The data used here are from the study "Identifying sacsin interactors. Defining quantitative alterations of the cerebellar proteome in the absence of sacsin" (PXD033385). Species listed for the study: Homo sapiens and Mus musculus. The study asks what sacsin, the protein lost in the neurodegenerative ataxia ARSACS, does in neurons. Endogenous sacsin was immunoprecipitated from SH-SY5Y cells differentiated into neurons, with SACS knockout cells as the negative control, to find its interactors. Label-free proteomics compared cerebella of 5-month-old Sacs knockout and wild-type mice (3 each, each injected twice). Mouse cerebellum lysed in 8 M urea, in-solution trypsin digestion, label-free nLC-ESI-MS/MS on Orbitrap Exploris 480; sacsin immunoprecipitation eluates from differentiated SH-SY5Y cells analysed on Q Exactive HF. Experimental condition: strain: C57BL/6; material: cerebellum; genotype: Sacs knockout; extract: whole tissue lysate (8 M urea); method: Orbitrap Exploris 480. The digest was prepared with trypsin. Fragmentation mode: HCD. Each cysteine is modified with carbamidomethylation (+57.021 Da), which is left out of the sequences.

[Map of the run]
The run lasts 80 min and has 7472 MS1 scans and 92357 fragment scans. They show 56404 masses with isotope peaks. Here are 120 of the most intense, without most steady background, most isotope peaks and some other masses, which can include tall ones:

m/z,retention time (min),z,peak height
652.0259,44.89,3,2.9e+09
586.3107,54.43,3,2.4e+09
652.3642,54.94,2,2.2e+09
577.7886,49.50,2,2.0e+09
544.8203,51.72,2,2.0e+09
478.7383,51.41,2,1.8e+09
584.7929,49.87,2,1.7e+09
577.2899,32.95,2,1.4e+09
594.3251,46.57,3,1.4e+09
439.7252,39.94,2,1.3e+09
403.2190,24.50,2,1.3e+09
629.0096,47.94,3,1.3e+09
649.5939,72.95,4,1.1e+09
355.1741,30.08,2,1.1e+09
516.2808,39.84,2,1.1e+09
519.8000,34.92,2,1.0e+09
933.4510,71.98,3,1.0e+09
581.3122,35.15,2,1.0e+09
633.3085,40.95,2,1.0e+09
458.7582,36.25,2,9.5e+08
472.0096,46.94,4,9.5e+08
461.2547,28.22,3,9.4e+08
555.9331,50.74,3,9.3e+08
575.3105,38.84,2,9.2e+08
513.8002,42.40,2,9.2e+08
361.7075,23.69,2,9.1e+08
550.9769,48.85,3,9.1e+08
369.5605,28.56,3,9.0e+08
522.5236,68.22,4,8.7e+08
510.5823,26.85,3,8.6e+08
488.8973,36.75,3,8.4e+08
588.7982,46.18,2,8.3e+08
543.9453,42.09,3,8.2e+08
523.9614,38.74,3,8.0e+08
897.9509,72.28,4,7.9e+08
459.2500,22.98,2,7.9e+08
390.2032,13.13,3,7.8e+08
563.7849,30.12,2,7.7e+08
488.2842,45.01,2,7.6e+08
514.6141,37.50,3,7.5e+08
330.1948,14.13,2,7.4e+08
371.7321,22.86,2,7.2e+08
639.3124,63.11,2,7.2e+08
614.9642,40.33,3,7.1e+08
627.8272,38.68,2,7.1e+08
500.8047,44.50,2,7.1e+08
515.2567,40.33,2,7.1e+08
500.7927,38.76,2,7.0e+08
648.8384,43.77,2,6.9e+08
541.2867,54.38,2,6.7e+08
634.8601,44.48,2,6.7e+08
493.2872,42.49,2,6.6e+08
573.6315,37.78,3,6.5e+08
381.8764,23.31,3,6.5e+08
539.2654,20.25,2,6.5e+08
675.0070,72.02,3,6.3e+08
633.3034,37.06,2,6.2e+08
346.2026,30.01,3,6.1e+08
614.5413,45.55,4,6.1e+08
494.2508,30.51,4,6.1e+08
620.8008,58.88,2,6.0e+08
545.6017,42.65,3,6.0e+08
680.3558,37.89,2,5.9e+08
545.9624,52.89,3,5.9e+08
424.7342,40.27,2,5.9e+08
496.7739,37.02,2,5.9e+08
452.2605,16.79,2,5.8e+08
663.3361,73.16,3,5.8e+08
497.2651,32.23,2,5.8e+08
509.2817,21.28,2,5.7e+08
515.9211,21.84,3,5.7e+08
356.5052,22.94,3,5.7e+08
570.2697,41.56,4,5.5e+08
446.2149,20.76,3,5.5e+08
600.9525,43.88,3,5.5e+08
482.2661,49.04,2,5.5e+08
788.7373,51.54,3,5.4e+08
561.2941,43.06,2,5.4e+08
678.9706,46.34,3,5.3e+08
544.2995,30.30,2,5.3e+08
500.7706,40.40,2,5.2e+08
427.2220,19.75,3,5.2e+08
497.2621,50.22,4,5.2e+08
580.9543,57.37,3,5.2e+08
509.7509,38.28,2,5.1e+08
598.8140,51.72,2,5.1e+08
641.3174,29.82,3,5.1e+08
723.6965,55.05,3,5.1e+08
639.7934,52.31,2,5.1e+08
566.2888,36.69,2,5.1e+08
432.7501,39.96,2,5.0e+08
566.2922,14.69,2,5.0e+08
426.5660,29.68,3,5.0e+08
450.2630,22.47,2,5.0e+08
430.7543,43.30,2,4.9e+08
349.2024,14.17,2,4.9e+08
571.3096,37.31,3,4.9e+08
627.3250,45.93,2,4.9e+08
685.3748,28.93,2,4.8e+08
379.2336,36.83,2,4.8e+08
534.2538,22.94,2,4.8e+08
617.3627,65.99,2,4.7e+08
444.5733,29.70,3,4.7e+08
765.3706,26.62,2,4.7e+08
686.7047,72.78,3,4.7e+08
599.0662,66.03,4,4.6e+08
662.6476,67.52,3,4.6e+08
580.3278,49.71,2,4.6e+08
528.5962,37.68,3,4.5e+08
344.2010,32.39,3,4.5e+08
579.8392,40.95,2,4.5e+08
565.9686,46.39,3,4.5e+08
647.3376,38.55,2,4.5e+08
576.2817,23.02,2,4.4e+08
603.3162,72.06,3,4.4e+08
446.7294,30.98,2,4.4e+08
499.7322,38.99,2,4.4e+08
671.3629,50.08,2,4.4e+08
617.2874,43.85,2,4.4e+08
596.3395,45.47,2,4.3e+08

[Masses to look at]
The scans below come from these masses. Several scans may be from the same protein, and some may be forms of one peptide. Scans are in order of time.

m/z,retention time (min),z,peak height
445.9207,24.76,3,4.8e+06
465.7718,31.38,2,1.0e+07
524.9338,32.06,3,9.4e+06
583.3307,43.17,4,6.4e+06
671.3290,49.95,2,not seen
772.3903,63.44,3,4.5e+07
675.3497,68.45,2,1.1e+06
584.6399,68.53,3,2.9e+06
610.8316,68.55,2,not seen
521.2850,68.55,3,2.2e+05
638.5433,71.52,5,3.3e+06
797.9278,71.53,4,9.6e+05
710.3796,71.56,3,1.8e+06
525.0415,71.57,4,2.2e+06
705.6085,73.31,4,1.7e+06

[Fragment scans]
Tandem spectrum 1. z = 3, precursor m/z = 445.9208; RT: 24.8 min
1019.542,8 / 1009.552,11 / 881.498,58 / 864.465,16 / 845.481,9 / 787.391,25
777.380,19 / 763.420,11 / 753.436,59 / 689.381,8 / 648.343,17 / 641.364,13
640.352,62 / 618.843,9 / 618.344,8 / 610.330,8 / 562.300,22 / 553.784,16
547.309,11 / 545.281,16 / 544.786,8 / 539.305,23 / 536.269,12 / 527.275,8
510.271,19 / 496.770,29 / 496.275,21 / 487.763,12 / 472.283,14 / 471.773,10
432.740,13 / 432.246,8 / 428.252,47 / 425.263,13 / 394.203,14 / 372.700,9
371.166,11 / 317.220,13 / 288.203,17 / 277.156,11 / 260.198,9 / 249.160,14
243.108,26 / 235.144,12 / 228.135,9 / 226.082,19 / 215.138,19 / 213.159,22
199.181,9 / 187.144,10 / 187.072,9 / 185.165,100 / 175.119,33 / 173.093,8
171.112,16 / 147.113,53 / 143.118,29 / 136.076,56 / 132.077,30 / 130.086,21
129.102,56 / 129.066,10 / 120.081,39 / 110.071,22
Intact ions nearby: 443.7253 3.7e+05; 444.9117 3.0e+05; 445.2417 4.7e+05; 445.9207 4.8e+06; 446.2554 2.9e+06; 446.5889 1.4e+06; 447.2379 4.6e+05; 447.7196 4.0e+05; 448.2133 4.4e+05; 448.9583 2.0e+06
Best match: VLNQQLTNHIR
Match confidence: 0.99
Ions assigned:
- a(2), 185.165
- y(5), 640.352
- y(6), 753.436
- y(7), 881.498
- y(1), 175.119
- y(8)-NH3²⁺, 496.770
- internal NQ, 243.108
- y(4), 539.305
- b(2), 213.159
- y(9)²⁺, 562.300
- immonium H, 110.071
- y(8)-H2O²⁺, 496.275
- internal LT, 215.138
- y(2), 288.203
- y(9)-NH3²⁺, 553.784
- y(7)-NH3, 864.465
- y(3), 425.263
- y(7)-NH3²⁺, 432.740
- y(8), 1009.552
- internal NQQ, 371.166
- internal LT-CO, 187.144
- y(10)²⁺, 618.843
- internal LN, 228.135
- y(7)-H2O²⁺, 432.246
- y(10)-NH3²⁺, 610.330

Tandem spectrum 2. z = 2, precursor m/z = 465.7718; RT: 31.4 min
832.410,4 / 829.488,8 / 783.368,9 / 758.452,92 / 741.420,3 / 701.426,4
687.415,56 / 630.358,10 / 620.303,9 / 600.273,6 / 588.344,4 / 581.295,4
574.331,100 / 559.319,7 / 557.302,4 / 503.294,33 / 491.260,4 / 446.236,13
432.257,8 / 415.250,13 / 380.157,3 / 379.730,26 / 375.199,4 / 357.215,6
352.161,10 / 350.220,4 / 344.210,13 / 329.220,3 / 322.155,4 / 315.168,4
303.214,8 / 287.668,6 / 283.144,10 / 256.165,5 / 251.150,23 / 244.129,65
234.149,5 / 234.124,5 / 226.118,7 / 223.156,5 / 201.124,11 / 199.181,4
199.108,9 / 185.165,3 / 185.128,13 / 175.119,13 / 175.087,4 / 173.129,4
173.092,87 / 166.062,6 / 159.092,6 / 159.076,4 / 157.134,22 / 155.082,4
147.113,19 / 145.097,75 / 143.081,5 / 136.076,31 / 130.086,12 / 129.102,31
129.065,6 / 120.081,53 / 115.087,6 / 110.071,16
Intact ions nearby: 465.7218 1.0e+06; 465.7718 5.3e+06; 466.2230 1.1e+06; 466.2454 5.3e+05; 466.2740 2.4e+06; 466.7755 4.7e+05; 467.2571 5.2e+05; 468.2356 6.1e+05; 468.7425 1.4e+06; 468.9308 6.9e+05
Best match: TAALAAERK
Match confidence: 0.99
Ions assigned:
- y(5), 574.331
- y(7), 758.452
- b(2), 173.092
- a(2), 145.097
- b(3), 244.129
- y(6), 687.415
- y(4), 503.294
- y(1)-H2O, 129.102
- y(7)²⁺, 379.730
- internal AL-CO, 157.134
- y(1), 147.113
- y(8)²⁺, 415.250
- internal AL, 185.128
- y(6)²⁺, 344.210
- y(1)-NH3, 130.086
- y(3), 432.257
- y(2), 303.214
- y(8), 829.488
- b(3)-H2O, 226.118
- internal AA-CO, 115.087
- b(4), 357.215
- y(5)²⁺, 287.668
- internal AA, 143.081
- internal AAL, 256.165
- y(5)-NH3, 557.302
- b(2)-H2O, 155.082
- a(4), 329.220
- y(7)-NH3, 741.420

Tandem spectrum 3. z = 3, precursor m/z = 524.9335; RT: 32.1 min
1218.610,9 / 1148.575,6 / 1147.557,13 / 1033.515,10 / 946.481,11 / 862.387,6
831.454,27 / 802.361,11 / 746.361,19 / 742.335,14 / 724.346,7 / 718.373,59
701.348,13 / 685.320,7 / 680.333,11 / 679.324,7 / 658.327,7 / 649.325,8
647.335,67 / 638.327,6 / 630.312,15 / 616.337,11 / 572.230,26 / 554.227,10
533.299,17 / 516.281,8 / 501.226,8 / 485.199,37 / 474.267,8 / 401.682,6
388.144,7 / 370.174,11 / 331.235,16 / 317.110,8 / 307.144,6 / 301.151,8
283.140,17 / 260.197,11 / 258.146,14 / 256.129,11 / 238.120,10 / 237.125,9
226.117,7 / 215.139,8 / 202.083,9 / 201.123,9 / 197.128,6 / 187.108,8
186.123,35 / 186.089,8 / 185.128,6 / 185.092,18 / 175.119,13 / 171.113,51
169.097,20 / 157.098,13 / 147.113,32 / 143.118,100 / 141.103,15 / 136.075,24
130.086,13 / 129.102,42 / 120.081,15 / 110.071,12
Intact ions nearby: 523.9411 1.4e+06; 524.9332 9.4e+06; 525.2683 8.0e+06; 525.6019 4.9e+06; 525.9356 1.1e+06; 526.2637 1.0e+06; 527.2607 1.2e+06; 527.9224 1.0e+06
Best match: AVSPANSDLANSDALK
Match confidence: 0.99
Ions assigned:
- a(2), 143.118
- y(6), 647.335
- y(7), 718.373
- b(2), 171.113
- y(1)-H2O, 129.102
- internal PANSD, 485.199
- y(1), 147.113
- y(8), 831.454
- internal PA, 169.097
- internal SP, 185.092
- y(5), 533.299
- internal PAN, 283.140
- y(3), 331.235
- internal PA-CO, 141.103
- y(6)-NH3, 630.312
- b(3), 258.146
- b(8), 742.335
- y(1)-NH3, 130.086
- y(11), 1147.557
- y(7)-NH3, 701.348
- internal SP-CO, 157.098
- internal SPA, 256.129
- y(9), 946.481
- internal SPAN, 370.174
- y(2), 260.197
- internal SPA-H2O, 238.120
- y(10), 1033.515
- internal NS, 202.083
- y(12), 1218.610
- internal VS, 187.108
- y(13)-H2O²⁺, 649.325
- internal AN, 186.089
- internal NSD, 317.110
- y(13)²⁺, 658.327
- internal ANSD, 388.144
- internal LA, 185.128

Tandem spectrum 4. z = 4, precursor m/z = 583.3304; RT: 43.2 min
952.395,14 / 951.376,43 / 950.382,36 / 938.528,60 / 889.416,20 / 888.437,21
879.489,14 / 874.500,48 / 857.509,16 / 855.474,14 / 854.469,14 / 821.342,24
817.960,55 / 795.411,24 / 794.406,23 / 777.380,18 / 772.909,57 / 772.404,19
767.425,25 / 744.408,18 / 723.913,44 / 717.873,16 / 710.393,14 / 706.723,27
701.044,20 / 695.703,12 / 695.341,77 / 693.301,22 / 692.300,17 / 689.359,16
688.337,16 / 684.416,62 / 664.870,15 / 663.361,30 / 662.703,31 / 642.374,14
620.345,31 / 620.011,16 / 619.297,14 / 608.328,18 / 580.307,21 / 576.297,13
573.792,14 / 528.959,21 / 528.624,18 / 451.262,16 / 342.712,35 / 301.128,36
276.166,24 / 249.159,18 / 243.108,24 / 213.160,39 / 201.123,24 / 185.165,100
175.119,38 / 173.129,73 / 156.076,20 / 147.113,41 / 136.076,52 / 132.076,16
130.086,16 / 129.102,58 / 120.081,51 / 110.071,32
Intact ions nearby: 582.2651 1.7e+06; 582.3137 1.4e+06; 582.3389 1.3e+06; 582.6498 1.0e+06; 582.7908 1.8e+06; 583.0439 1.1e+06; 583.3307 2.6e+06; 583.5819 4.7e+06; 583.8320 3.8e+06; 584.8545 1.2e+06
Best match: VLNQQLTNHIRDTLPGLRNK
Match confidence: 0.90
Ions assigned:
- a(2), 185.165
- y(6), 684.416
- y(16)²⁺, 938.528
- y(1)-H2O, 129.102
- y(14)²⁺, 817.960
- y(15)²⁺, 874.500
- y(1), 147.113
- b(2), 213.160
- y(6)²⁺, 342.712
- immonium H, 110.071
- y(18)³⁺, 706.723
- y(1)-NH3, 130.086

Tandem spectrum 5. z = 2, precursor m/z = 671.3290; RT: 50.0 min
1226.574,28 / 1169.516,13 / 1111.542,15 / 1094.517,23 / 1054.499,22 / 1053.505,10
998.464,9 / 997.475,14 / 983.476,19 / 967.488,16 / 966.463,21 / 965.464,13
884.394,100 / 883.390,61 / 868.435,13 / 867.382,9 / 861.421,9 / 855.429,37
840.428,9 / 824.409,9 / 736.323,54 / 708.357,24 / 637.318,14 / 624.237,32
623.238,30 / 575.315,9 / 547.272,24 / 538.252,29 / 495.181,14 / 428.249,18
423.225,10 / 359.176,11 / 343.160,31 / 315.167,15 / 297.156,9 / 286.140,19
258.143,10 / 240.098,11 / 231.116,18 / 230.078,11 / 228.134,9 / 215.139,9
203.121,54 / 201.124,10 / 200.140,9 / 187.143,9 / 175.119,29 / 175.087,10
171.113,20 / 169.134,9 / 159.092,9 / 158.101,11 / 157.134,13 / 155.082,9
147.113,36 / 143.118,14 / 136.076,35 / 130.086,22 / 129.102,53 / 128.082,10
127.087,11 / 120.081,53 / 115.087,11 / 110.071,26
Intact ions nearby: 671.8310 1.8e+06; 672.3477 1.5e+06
Best match: MVQQFAVDFEK
Match confidence: 0.99
Ions assigned:
- a(2), 203.121
- y(1)-H2O, 129.102
- immonium F, 120.081
- y(7), 855.429
- y(1), 147.113
- y(4), 538.252
- y(6), 708.357
- y(9)-H2O²⁺, 547.272
- y(9)-NH3, 1094.517
- y(1)-NH3, 130.086
- y(8)-NH3, 966.463
- internal AVD, 286.140
- y(8), 983.476
- b(2), 231.116
- y(9), 1111.542
- y(5), 637.318
- y(8)-H2O, 965.464
- b(3), 359.176
- y(3), 423.225
- y(2)-H2O, 258.143

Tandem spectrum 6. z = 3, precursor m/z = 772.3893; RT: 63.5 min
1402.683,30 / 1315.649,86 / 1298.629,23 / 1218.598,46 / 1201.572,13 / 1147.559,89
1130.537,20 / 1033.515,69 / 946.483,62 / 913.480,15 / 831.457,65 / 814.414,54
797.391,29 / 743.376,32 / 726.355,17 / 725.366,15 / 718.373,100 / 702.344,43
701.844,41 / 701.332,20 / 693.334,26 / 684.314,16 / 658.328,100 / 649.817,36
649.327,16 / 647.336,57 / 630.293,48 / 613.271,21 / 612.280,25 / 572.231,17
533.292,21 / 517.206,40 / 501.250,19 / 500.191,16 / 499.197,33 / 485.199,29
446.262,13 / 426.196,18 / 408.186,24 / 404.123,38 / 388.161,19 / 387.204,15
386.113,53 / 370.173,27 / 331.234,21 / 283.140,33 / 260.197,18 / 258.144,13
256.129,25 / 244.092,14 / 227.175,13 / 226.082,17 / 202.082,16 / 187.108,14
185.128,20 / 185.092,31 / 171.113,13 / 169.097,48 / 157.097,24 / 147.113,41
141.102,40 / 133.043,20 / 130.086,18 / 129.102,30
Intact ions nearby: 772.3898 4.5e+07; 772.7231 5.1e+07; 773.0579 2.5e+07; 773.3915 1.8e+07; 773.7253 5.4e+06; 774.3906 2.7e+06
Relative to scan 3, this peptide measures about 742.37 Da heavier. Shared peaks include that scan's y(6), y(7), y(8), y(9), y(10), y(11), y(12) and y(13)²⁺. Shifted by that mass: that scan's b(2) to 913.480 (b(8) here).
Best match: ENCLILAVSPANSDLANSDALK
Match confidence: 0.99
Ions assigned:
- y(13)²⁺, 658.328
- y(7), 718.373
- y(11), 1147.559
- y(13), 1315.649
- y(10), 1033.515
- y(8), 831.457
- y(9), 946.483
- y(6), 647.336
- b(7), 814.414
- b(3)-H2O, 386.113
- b(5), 630.293
- internal PA, 169.097
- y(12), 1218.598
- y(14)²⁺ iso1, 702.344
- y(1), 147.113
- y(14)²⁺, 701.844
- internal PA-CO, 141.102
- b(4), 517.206
- b(3), 404.123
- y(13)-NH3²⁺, 649.817
- b(4)-H2O, 499.197
- internal PAN, 283.140
- b(6), 743.376
- internal SP, 185.092
- y(1)-H2O, 129.102
- y(14), 1402.683
- internal PANSD, 485.199
- b(7)-NH3, 797.391
- internal SPAN, 370.173
- y(14)-NH3²⁺, 693.334
- b(5)-H2O, 612.280
- internal SPA, 256.129
- internal SP-CO, 157.097
- y(13)-NH3, 1298.629
- y(3), 331.234
- y(5), 533.292
- internal LA, 185.128
- immonium C(cam), 133.043
- y(11)-NH3, 1130.537
- internal NCLI, 501.250
- y(1)-NH3, 130.086
- y(2), 260.197
- b(2)-H2O, 226.082
- b(6)-NH3, 726.355
- y(13)-H2O²⁺, 649.327
- internal NS, 202.082
- b(6)-H2O, 725.366
- b(8), 913.480
- internal CLI, 387.204
- internal VS, 187.108
- b(2), 244.092
- y(5)-H2O²⁺, 258.144
- y(4), 446.262
- y(12)-NH3, 1201.572
- internal AV, 171.113
- internal LI, 227.175

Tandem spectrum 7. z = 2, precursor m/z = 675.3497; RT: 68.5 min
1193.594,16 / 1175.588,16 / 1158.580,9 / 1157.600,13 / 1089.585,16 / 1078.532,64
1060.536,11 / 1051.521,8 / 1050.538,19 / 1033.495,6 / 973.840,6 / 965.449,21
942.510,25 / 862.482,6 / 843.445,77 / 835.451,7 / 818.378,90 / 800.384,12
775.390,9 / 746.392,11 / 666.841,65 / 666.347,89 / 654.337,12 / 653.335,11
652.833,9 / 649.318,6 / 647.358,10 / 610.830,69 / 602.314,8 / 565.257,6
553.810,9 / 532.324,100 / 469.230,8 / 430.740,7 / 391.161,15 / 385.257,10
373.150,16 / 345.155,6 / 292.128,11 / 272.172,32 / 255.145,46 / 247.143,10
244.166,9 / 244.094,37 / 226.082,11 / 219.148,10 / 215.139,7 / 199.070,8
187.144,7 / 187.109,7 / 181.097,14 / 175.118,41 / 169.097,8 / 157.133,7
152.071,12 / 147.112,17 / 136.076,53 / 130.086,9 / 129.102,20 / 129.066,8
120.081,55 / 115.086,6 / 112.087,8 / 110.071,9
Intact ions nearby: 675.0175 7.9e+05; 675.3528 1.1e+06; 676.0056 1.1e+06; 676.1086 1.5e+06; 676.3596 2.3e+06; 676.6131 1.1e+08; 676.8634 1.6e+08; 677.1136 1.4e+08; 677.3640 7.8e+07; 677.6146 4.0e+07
Best match: ENFVGRDFLPR
Match confidence: 0.99
Ions assigned:
- y(4), 532.324
- b(7), 818.378
- p-H2O²⁺, 666.347
- y(7)-NH3, 843.445
- y(10)²⁺, 610.830
- p-NH3²⁺, 666.841
- b(9), 1078.532
- immonium F, 120.081
- y(2)-NH3, 255.145
- y(1), 175.118
- b(2), 244.094
- y(2), 272.172
- y(8)-NH3, 942.510
- b(8), 965.449
- a(9), 1050.538
- b(10), 1175.588
- y(9)-NH3, 1089.585
- b(3)-H2O, 373.150
- b(3), 391.161
- b(2)-H2O, 226.082
- internal FV-CO, 219.148
- y(3), 385.257
- y(5), 647.358
- internal FV, 247.143
- y(9)²⁺, 553.810
- immonium R-NH3, 112.087
- y(10)-NH3²⁺, 602.314
- y(7)²⁺, 430.740

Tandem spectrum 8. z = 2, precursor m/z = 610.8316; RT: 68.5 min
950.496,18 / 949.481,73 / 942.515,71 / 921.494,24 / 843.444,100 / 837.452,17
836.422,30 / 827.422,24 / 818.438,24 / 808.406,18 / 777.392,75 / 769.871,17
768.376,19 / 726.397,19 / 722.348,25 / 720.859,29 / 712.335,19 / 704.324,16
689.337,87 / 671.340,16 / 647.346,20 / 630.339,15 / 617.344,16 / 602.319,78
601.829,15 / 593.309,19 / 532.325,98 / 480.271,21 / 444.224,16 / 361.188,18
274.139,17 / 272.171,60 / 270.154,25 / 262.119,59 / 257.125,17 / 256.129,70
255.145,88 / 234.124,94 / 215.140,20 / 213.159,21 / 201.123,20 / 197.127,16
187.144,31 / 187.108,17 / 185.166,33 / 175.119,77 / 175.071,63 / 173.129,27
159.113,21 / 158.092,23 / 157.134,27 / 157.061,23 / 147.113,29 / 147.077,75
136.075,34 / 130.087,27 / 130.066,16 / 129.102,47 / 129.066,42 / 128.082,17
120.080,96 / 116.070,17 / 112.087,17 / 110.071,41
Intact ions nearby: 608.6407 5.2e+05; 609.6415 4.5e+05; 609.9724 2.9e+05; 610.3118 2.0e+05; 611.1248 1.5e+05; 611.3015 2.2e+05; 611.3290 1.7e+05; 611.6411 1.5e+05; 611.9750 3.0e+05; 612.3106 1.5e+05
Relative to scan 7, this peptide measures about 129.04 Da lighter. The peaks in common include that scan's y(1), y(2), y(4) and y(5). Shifted by that mass: scan 7's b(3) to 262.119 (b(2) here), b(7) to 689.337 (b(6) here), b(9) to 949.481 (b(8) here).
Best match: NFVGRDFLPR
Match confidence: 0.99
Ions assigned:
- y(7)-NH3, 843.444
- y(4), 532.325
- immonium F, 120.080
- a(2), 234.124
- y(2)-NH3, 255.145
- b(6), 689.337
- p-NH3²⁺, 602.319
- y(1), 175.119
- b(8), 949.481
- y(8)-NH3, 942.515
- y(2), 272.171
- b(2), 262.119
- a(8), 921.494
- y(1)-NH3, 158.092
- y(8)²⁺, 480.271
- y(5), 647.346
- b(3), 361.188
- immonium R-NH3, 112.087
- p-H2O²⁺, 601.829

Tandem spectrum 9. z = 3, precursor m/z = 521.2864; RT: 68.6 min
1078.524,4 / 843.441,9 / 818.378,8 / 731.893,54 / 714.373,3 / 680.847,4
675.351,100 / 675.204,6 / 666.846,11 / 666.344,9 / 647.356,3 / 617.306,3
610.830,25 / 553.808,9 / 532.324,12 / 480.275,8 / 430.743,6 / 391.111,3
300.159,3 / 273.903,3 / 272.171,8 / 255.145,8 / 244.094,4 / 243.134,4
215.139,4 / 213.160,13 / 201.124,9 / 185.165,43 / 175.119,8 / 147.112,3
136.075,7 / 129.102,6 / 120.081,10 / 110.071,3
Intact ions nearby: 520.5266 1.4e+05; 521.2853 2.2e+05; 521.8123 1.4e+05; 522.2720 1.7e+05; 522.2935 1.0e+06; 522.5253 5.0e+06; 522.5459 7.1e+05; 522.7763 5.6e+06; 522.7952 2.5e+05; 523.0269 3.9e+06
Relative to scan 7, the neutral mass is about 212.15 Da heavier. Recurring here: that scan's y(1), y(2), y(4), y(5), y(7)²⁺, y(9)²⁺ and y(10)²⁺.
Best match: VLENFVGRDFLPR
Match confidence: 0.99
Ions assigned:
- y(11)²⁺, 675.351
- y(12)²⁺, 731.893
- a(2), 185.165
- y(10)²⁺, 610.830
- b(2), 213.160
- y(4), 532.324
- y(11)-H2O²⁺ iso1, 666.846
- immonium F, 120.081
- y(11)-H2O²⁺, 666.344
- y(7)-NH3, 843.441
- y(9)²⁺, 553.808
- y(2), 272.171
- y(1), 175.119
- y(8)²⁺, 480.275
- y(2)-NH3, 255.145
- y(7)²⁺, 430.743
- internal LE-CO, 215.139
- internal EN, 244.094
- internal LE, 243.134
- y(5), 647.356

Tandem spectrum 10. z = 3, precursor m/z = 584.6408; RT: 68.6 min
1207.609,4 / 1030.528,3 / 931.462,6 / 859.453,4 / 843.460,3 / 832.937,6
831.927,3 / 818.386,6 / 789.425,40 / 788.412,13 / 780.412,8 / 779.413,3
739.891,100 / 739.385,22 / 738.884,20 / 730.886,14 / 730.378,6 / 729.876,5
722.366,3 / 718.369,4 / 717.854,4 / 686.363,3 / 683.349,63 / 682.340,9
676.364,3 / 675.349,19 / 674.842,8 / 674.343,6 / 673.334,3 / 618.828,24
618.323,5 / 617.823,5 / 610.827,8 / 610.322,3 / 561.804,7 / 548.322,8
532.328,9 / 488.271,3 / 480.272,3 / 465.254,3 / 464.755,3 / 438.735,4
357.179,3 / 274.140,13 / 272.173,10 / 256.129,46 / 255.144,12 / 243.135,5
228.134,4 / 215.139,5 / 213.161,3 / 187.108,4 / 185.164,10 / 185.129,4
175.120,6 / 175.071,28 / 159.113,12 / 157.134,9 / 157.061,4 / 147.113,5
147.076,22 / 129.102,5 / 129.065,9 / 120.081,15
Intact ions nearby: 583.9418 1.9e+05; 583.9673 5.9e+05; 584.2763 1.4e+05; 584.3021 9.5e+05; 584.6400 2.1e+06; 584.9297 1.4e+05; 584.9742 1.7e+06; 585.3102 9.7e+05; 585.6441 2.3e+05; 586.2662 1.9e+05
Best match: no confident match

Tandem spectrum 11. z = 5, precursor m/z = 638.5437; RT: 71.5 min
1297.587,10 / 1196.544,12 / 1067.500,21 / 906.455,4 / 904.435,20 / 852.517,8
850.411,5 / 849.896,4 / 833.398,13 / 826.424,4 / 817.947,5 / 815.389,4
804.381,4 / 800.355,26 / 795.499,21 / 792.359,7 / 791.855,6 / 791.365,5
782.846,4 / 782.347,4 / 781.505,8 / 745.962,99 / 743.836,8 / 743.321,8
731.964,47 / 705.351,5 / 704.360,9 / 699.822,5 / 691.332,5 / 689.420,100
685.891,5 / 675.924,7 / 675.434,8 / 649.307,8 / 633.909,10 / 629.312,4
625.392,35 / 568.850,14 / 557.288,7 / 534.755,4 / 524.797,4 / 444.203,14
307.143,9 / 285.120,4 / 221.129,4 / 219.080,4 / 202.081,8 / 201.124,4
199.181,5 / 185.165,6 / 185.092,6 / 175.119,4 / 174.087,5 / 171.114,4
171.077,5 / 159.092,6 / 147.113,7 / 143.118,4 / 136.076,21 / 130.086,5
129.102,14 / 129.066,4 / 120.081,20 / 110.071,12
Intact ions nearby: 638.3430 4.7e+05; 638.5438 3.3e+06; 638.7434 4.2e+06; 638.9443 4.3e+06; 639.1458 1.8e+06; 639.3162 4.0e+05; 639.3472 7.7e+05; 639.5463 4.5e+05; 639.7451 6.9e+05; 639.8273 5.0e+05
Best match: GSGIVTRRPLVLQLVNSTTEYAEFLHCK
Match confidence: 0.99
Ions assigned:
- b(13)²⁺, 689.420
- b(14)²⁺, 745.962
- b(12)²⁺, 625.392
- y(13)²⁺, 800.355
- immonium Y, 136.076
- y(8), 1067.500
- b(15)²⁺, 795.499
- immonium F, 120.081
- y(7), 904.435
- y(3), 444.203
- b(11)²⁺, 568.850
- y(1)-H2O, 129.102
- y(6), 833.398
- y(9), 1196.544
- immonium H, 110.071
- y(10), 1297.587
- y(2), 307.143
- y(5), 704.360
- b(3), 202.081
- b(16)²⁺, 852.517
- y(10)²⁺, 649.307
- y(1), 147.113
- y(4), 557.288
- y(13)-NH3²⁺ iso1, 792.359
- y(13)-NH3²⁺, 791.855
- y(13)-H2O²⁺, 791.365
- y(11)²⁺, 699.822
- a(3), 174.087
- y(1)-NH3, 130.086
- y(6)-H2O, 815.389
- internal GI-CO, 143.118
- internal VT, 201.124
- y(14)²⁺, 849.896
- internal GI, 171.114

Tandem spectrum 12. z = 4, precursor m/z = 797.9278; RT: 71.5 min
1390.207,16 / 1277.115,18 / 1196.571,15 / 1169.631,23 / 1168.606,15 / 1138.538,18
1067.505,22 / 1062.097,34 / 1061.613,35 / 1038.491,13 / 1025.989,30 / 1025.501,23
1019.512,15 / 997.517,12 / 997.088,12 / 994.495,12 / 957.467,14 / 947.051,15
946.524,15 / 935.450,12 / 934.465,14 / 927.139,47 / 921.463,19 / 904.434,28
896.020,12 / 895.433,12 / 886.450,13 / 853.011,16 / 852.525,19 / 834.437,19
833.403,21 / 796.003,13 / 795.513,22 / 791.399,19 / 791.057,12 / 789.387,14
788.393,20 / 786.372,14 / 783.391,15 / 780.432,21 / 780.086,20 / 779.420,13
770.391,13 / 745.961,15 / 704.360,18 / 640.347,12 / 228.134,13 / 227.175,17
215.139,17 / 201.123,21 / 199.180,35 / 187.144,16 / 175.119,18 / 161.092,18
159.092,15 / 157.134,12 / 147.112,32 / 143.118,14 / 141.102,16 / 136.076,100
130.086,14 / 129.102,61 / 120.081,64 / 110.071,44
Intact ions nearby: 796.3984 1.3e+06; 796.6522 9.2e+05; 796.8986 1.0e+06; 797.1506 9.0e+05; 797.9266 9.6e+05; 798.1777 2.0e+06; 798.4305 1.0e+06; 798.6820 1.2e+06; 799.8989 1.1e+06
The same neutral mass as scan 11, in a different charge state and at about the same time. Shared peaks include scan 11's b(14)²⁺, b(15)²⁺, b(16)²⁺, y(1), y(5), y(6), y(7) and y(8).
Best match: GSGIVTRRPLVLQLVNSTTEYAEFLHCK
Match confidence: 0.90
Ions assigned:
- immonium Y, 136.076
- immonium F, 120.081
- y(1)-H2O, 129.102
- immonium H, 110.071
- b(20)²⁺, 1061.613
- y(1), 147.112
- y(7), 904.434
- y(8), 1067.505
- b(15)²⁺, 795.513
- y(6), 833.403
- b(16)²⁺, 852.525
- y(5), 704.360
- b(14)²⁺, 745.961
- y(1)-NH3, 130.086
- b(19)²⁺, 997.088

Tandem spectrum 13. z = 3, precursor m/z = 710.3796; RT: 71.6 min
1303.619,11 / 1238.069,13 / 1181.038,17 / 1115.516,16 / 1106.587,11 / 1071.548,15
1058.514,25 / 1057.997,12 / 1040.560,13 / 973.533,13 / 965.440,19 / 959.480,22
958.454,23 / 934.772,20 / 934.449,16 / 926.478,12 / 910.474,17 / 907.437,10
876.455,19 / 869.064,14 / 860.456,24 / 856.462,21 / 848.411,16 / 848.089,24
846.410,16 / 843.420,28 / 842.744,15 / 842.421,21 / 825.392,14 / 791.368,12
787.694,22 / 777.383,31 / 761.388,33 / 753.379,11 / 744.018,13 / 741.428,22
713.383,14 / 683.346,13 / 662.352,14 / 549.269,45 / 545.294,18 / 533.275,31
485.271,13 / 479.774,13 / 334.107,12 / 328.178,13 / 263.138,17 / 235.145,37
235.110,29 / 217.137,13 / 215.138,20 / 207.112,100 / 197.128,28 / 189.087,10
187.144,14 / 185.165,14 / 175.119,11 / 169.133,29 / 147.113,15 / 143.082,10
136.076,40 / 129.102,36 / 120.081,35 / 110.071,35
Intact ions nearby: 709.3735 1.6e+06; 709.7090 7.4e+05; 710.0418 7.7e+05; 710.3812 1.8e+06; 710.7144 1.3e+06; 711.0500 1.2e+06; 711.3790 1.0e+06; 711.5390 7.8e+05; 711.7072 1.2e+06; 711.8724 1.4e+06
Best match: no confident match

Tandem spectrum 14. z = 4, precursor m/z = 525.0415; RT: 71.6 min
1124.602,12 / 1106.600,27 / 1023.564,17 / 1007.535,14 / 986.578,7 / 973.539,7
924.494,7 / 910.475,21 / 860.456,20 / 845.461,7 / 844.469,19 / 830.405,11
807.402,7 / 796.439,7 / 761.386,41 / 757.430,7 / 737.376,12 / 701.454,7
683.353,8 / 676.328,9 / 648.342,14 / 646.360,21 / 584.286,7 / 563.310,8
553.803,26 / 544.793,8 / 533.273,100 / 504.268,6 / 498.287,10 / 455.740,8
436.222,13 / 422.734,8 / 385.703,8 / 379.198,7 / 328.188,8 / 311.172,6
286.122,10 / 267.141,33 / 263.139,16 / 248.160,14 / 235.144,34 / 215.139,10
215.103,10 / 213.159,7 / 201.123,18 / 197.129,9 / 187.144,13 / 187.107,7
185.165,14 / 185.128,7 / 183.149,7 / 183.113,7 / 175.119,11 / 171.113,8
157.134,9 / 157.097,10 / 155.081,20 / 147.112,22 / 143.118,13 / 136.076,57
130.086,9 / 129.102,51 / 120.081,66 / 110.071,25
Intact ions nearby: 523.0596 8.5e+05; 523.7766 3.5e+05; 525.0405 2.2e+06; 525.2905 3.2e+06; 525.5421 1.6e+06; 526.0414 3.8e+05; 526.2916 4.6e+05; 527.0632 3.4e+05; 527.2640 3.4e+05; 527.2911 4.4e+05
Best match: VYSPHVLNLTLVDLPGMTK
Match confidence: 0.99
Ions assigned:
- y(5), 533.273
- immonium Y, 136.076
- y(1)-H2O, 129.102
- y(7), 761.386
- a(2), 235.144
- y(5)²⁺, 267.141
- b(10)-H2O, 1106.600
- b(10)-H2O²⁺, 553.803
- immonium H, 110.071
- y(1), 147.112
- y(6), 646.360
- b(8), 910.475
- y(8), 860.456
- internal PG, 155.081
- b(9), 1023.564
- b(2), 263.139
- y(2), 248.160
- internal VL-CO, 185.165
- internal LT-CO, 187.144
- y(4), 436.222
- b(10), 1124.602
- internal LT, 215.139
- internal PGM, 286.122
- internal VD, 215.103
- internal LT-H2O, 197.129
- y(1)-NH3, 130.086
- b(8)²⁺, 455.740
- internal LVD, 328.188
- b(6), 683.353
- internal VD-CO, 187.107
- b(7), 796.439
- y(14)²⁺, 757.430
- y(3), 379.198
- y(9), 973.539
- b(5), 584.286
- internal VL, 213.159

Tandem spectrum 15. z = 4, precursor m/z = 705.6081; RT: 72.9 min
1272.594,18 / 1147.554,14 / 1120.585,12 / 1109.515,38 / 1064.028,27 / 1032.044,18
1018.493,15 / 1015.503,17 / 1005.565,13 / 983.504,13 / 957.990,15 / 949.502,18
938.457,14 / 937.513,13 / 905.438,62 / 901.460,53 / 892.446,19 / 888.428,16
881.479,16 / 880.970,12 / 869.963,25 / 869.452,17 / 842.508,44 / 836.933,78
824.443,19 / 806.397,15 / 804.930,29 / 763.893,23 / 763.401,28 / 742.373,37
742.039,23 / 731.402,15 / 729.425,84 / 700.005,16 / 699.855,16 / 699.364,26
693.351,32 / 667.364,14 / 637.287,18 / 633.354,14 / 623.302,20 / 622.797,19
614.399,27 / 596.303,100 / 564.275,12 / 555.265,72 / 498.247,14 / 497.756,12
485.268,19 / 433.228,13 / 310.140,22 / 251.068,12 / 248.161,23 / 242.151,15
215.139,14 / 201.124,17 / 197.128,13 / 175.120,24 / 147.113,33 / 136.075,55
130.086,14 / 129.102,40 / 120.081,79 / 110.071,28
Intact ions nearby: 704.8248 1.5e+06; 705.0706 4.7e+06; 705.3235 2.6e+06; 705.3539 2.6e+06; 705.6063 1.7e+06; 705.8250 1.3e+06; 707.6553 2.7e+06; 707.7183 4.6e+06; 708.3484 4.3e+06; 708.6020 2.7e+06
Best match: VPVGDQPPDIEFQIRDMLM[Oxidation]QFVTK
Match confidence: 0.65
Not ruled out: VPVGDQPPDIEFQIRDM[Oxidation]LMQFVTK [0.25]
The peaks do not settle the modification site.
Ions assigned, taking the likeliest candidate:
- b(6), 596.303
- immonium F, 120.081
- y(13)²⁺, 836.933
- b(9), 905.438
- y(14)²⁺, 901.460
- y(1)-H2O, 129.102
- y(18)³⁺ iso1, 742.373
- y(1), 147.113
- b(7), 693.351
- y(13)-CH4SO²⁺, 804.930
- y(12)²⁺, 763.401
- y(17)²⁺, 1064.028
- y(11)²⁺, 699.364
- y(2), 248.161
- y(18)³⁺, 742.039
- internal PPD, 310.140
- y(14)-H2O²⁺, 892.446
- y(16)²⁺, 1015.503
- y(14)-CH4SO²⁺, 869.452
- internal VT, 201.124
- y(15)²⁺, 957.990
- internal QI, 242.151
- y(8)-H2O²⁺, 498.247
- b(11), 1147.554
- y(11)-CH4SO²⁺, 667.364
- y(1)-NH3, 130.086
- y(7)-NH3²⁺, 433.228
- b(2), 197.128
- y(16)-CH4SO²⁺, 983.504

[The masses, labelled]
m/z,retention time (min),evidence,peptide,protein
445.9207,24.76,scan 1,VLNQQLTNHIR,Dnm1 (or a close relative)
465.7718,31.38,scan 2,TAALAAERK,Dnm1
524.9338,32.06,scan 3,AVSPANSDLANSDALK,Dnm1
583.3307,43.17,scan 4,VLNQQLTNHIRDTLPGLRNK,Dnm1
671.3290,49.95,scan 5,MVQQFAVDFEK,Dnm1 (or a close relative)
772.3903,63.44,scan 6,ENCLILAVSPANSDLANSDALK,Dnm1
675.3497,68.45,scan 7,ENFVGRDFLPR,Dnm1 (or a close relative)
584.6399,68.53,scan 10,unknown,-
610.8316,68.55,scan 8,NFVGRDFLPR,Dnm1 (or a close relative)
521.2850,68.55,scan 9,VLENFVGRDFLPR,Dnm1 (or a close relative)
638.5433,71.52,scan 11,GSGIVTRRPLVLQLVNSTTEYAEFLHCK,Dnm1
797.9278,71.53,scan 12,GSGIVTRRPLVLQLVNSTTEYAEFLHCK,Dnm1
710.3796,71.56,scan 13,unknown,-
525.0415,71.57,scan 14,VYSPHVLNLTLVDLPGMTK,Dnm1
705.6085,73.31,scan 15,VPVGDQPPDIEFQIRDMLM[Oxidation]QFVTK (site uncertain),Dnm1

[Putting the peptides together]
- Scans 1, 2, 3, 4, 5, 6, 7, 8, 9, 11, 12, 14 and 15: 12 peptides of Dynamin-1 (Dnm1, P39053). These scans cover residues 47-87, 124-188, 249-257, 280-299 and 332-342 of its 867 residues. 5 of the peptides could also come from a close relative.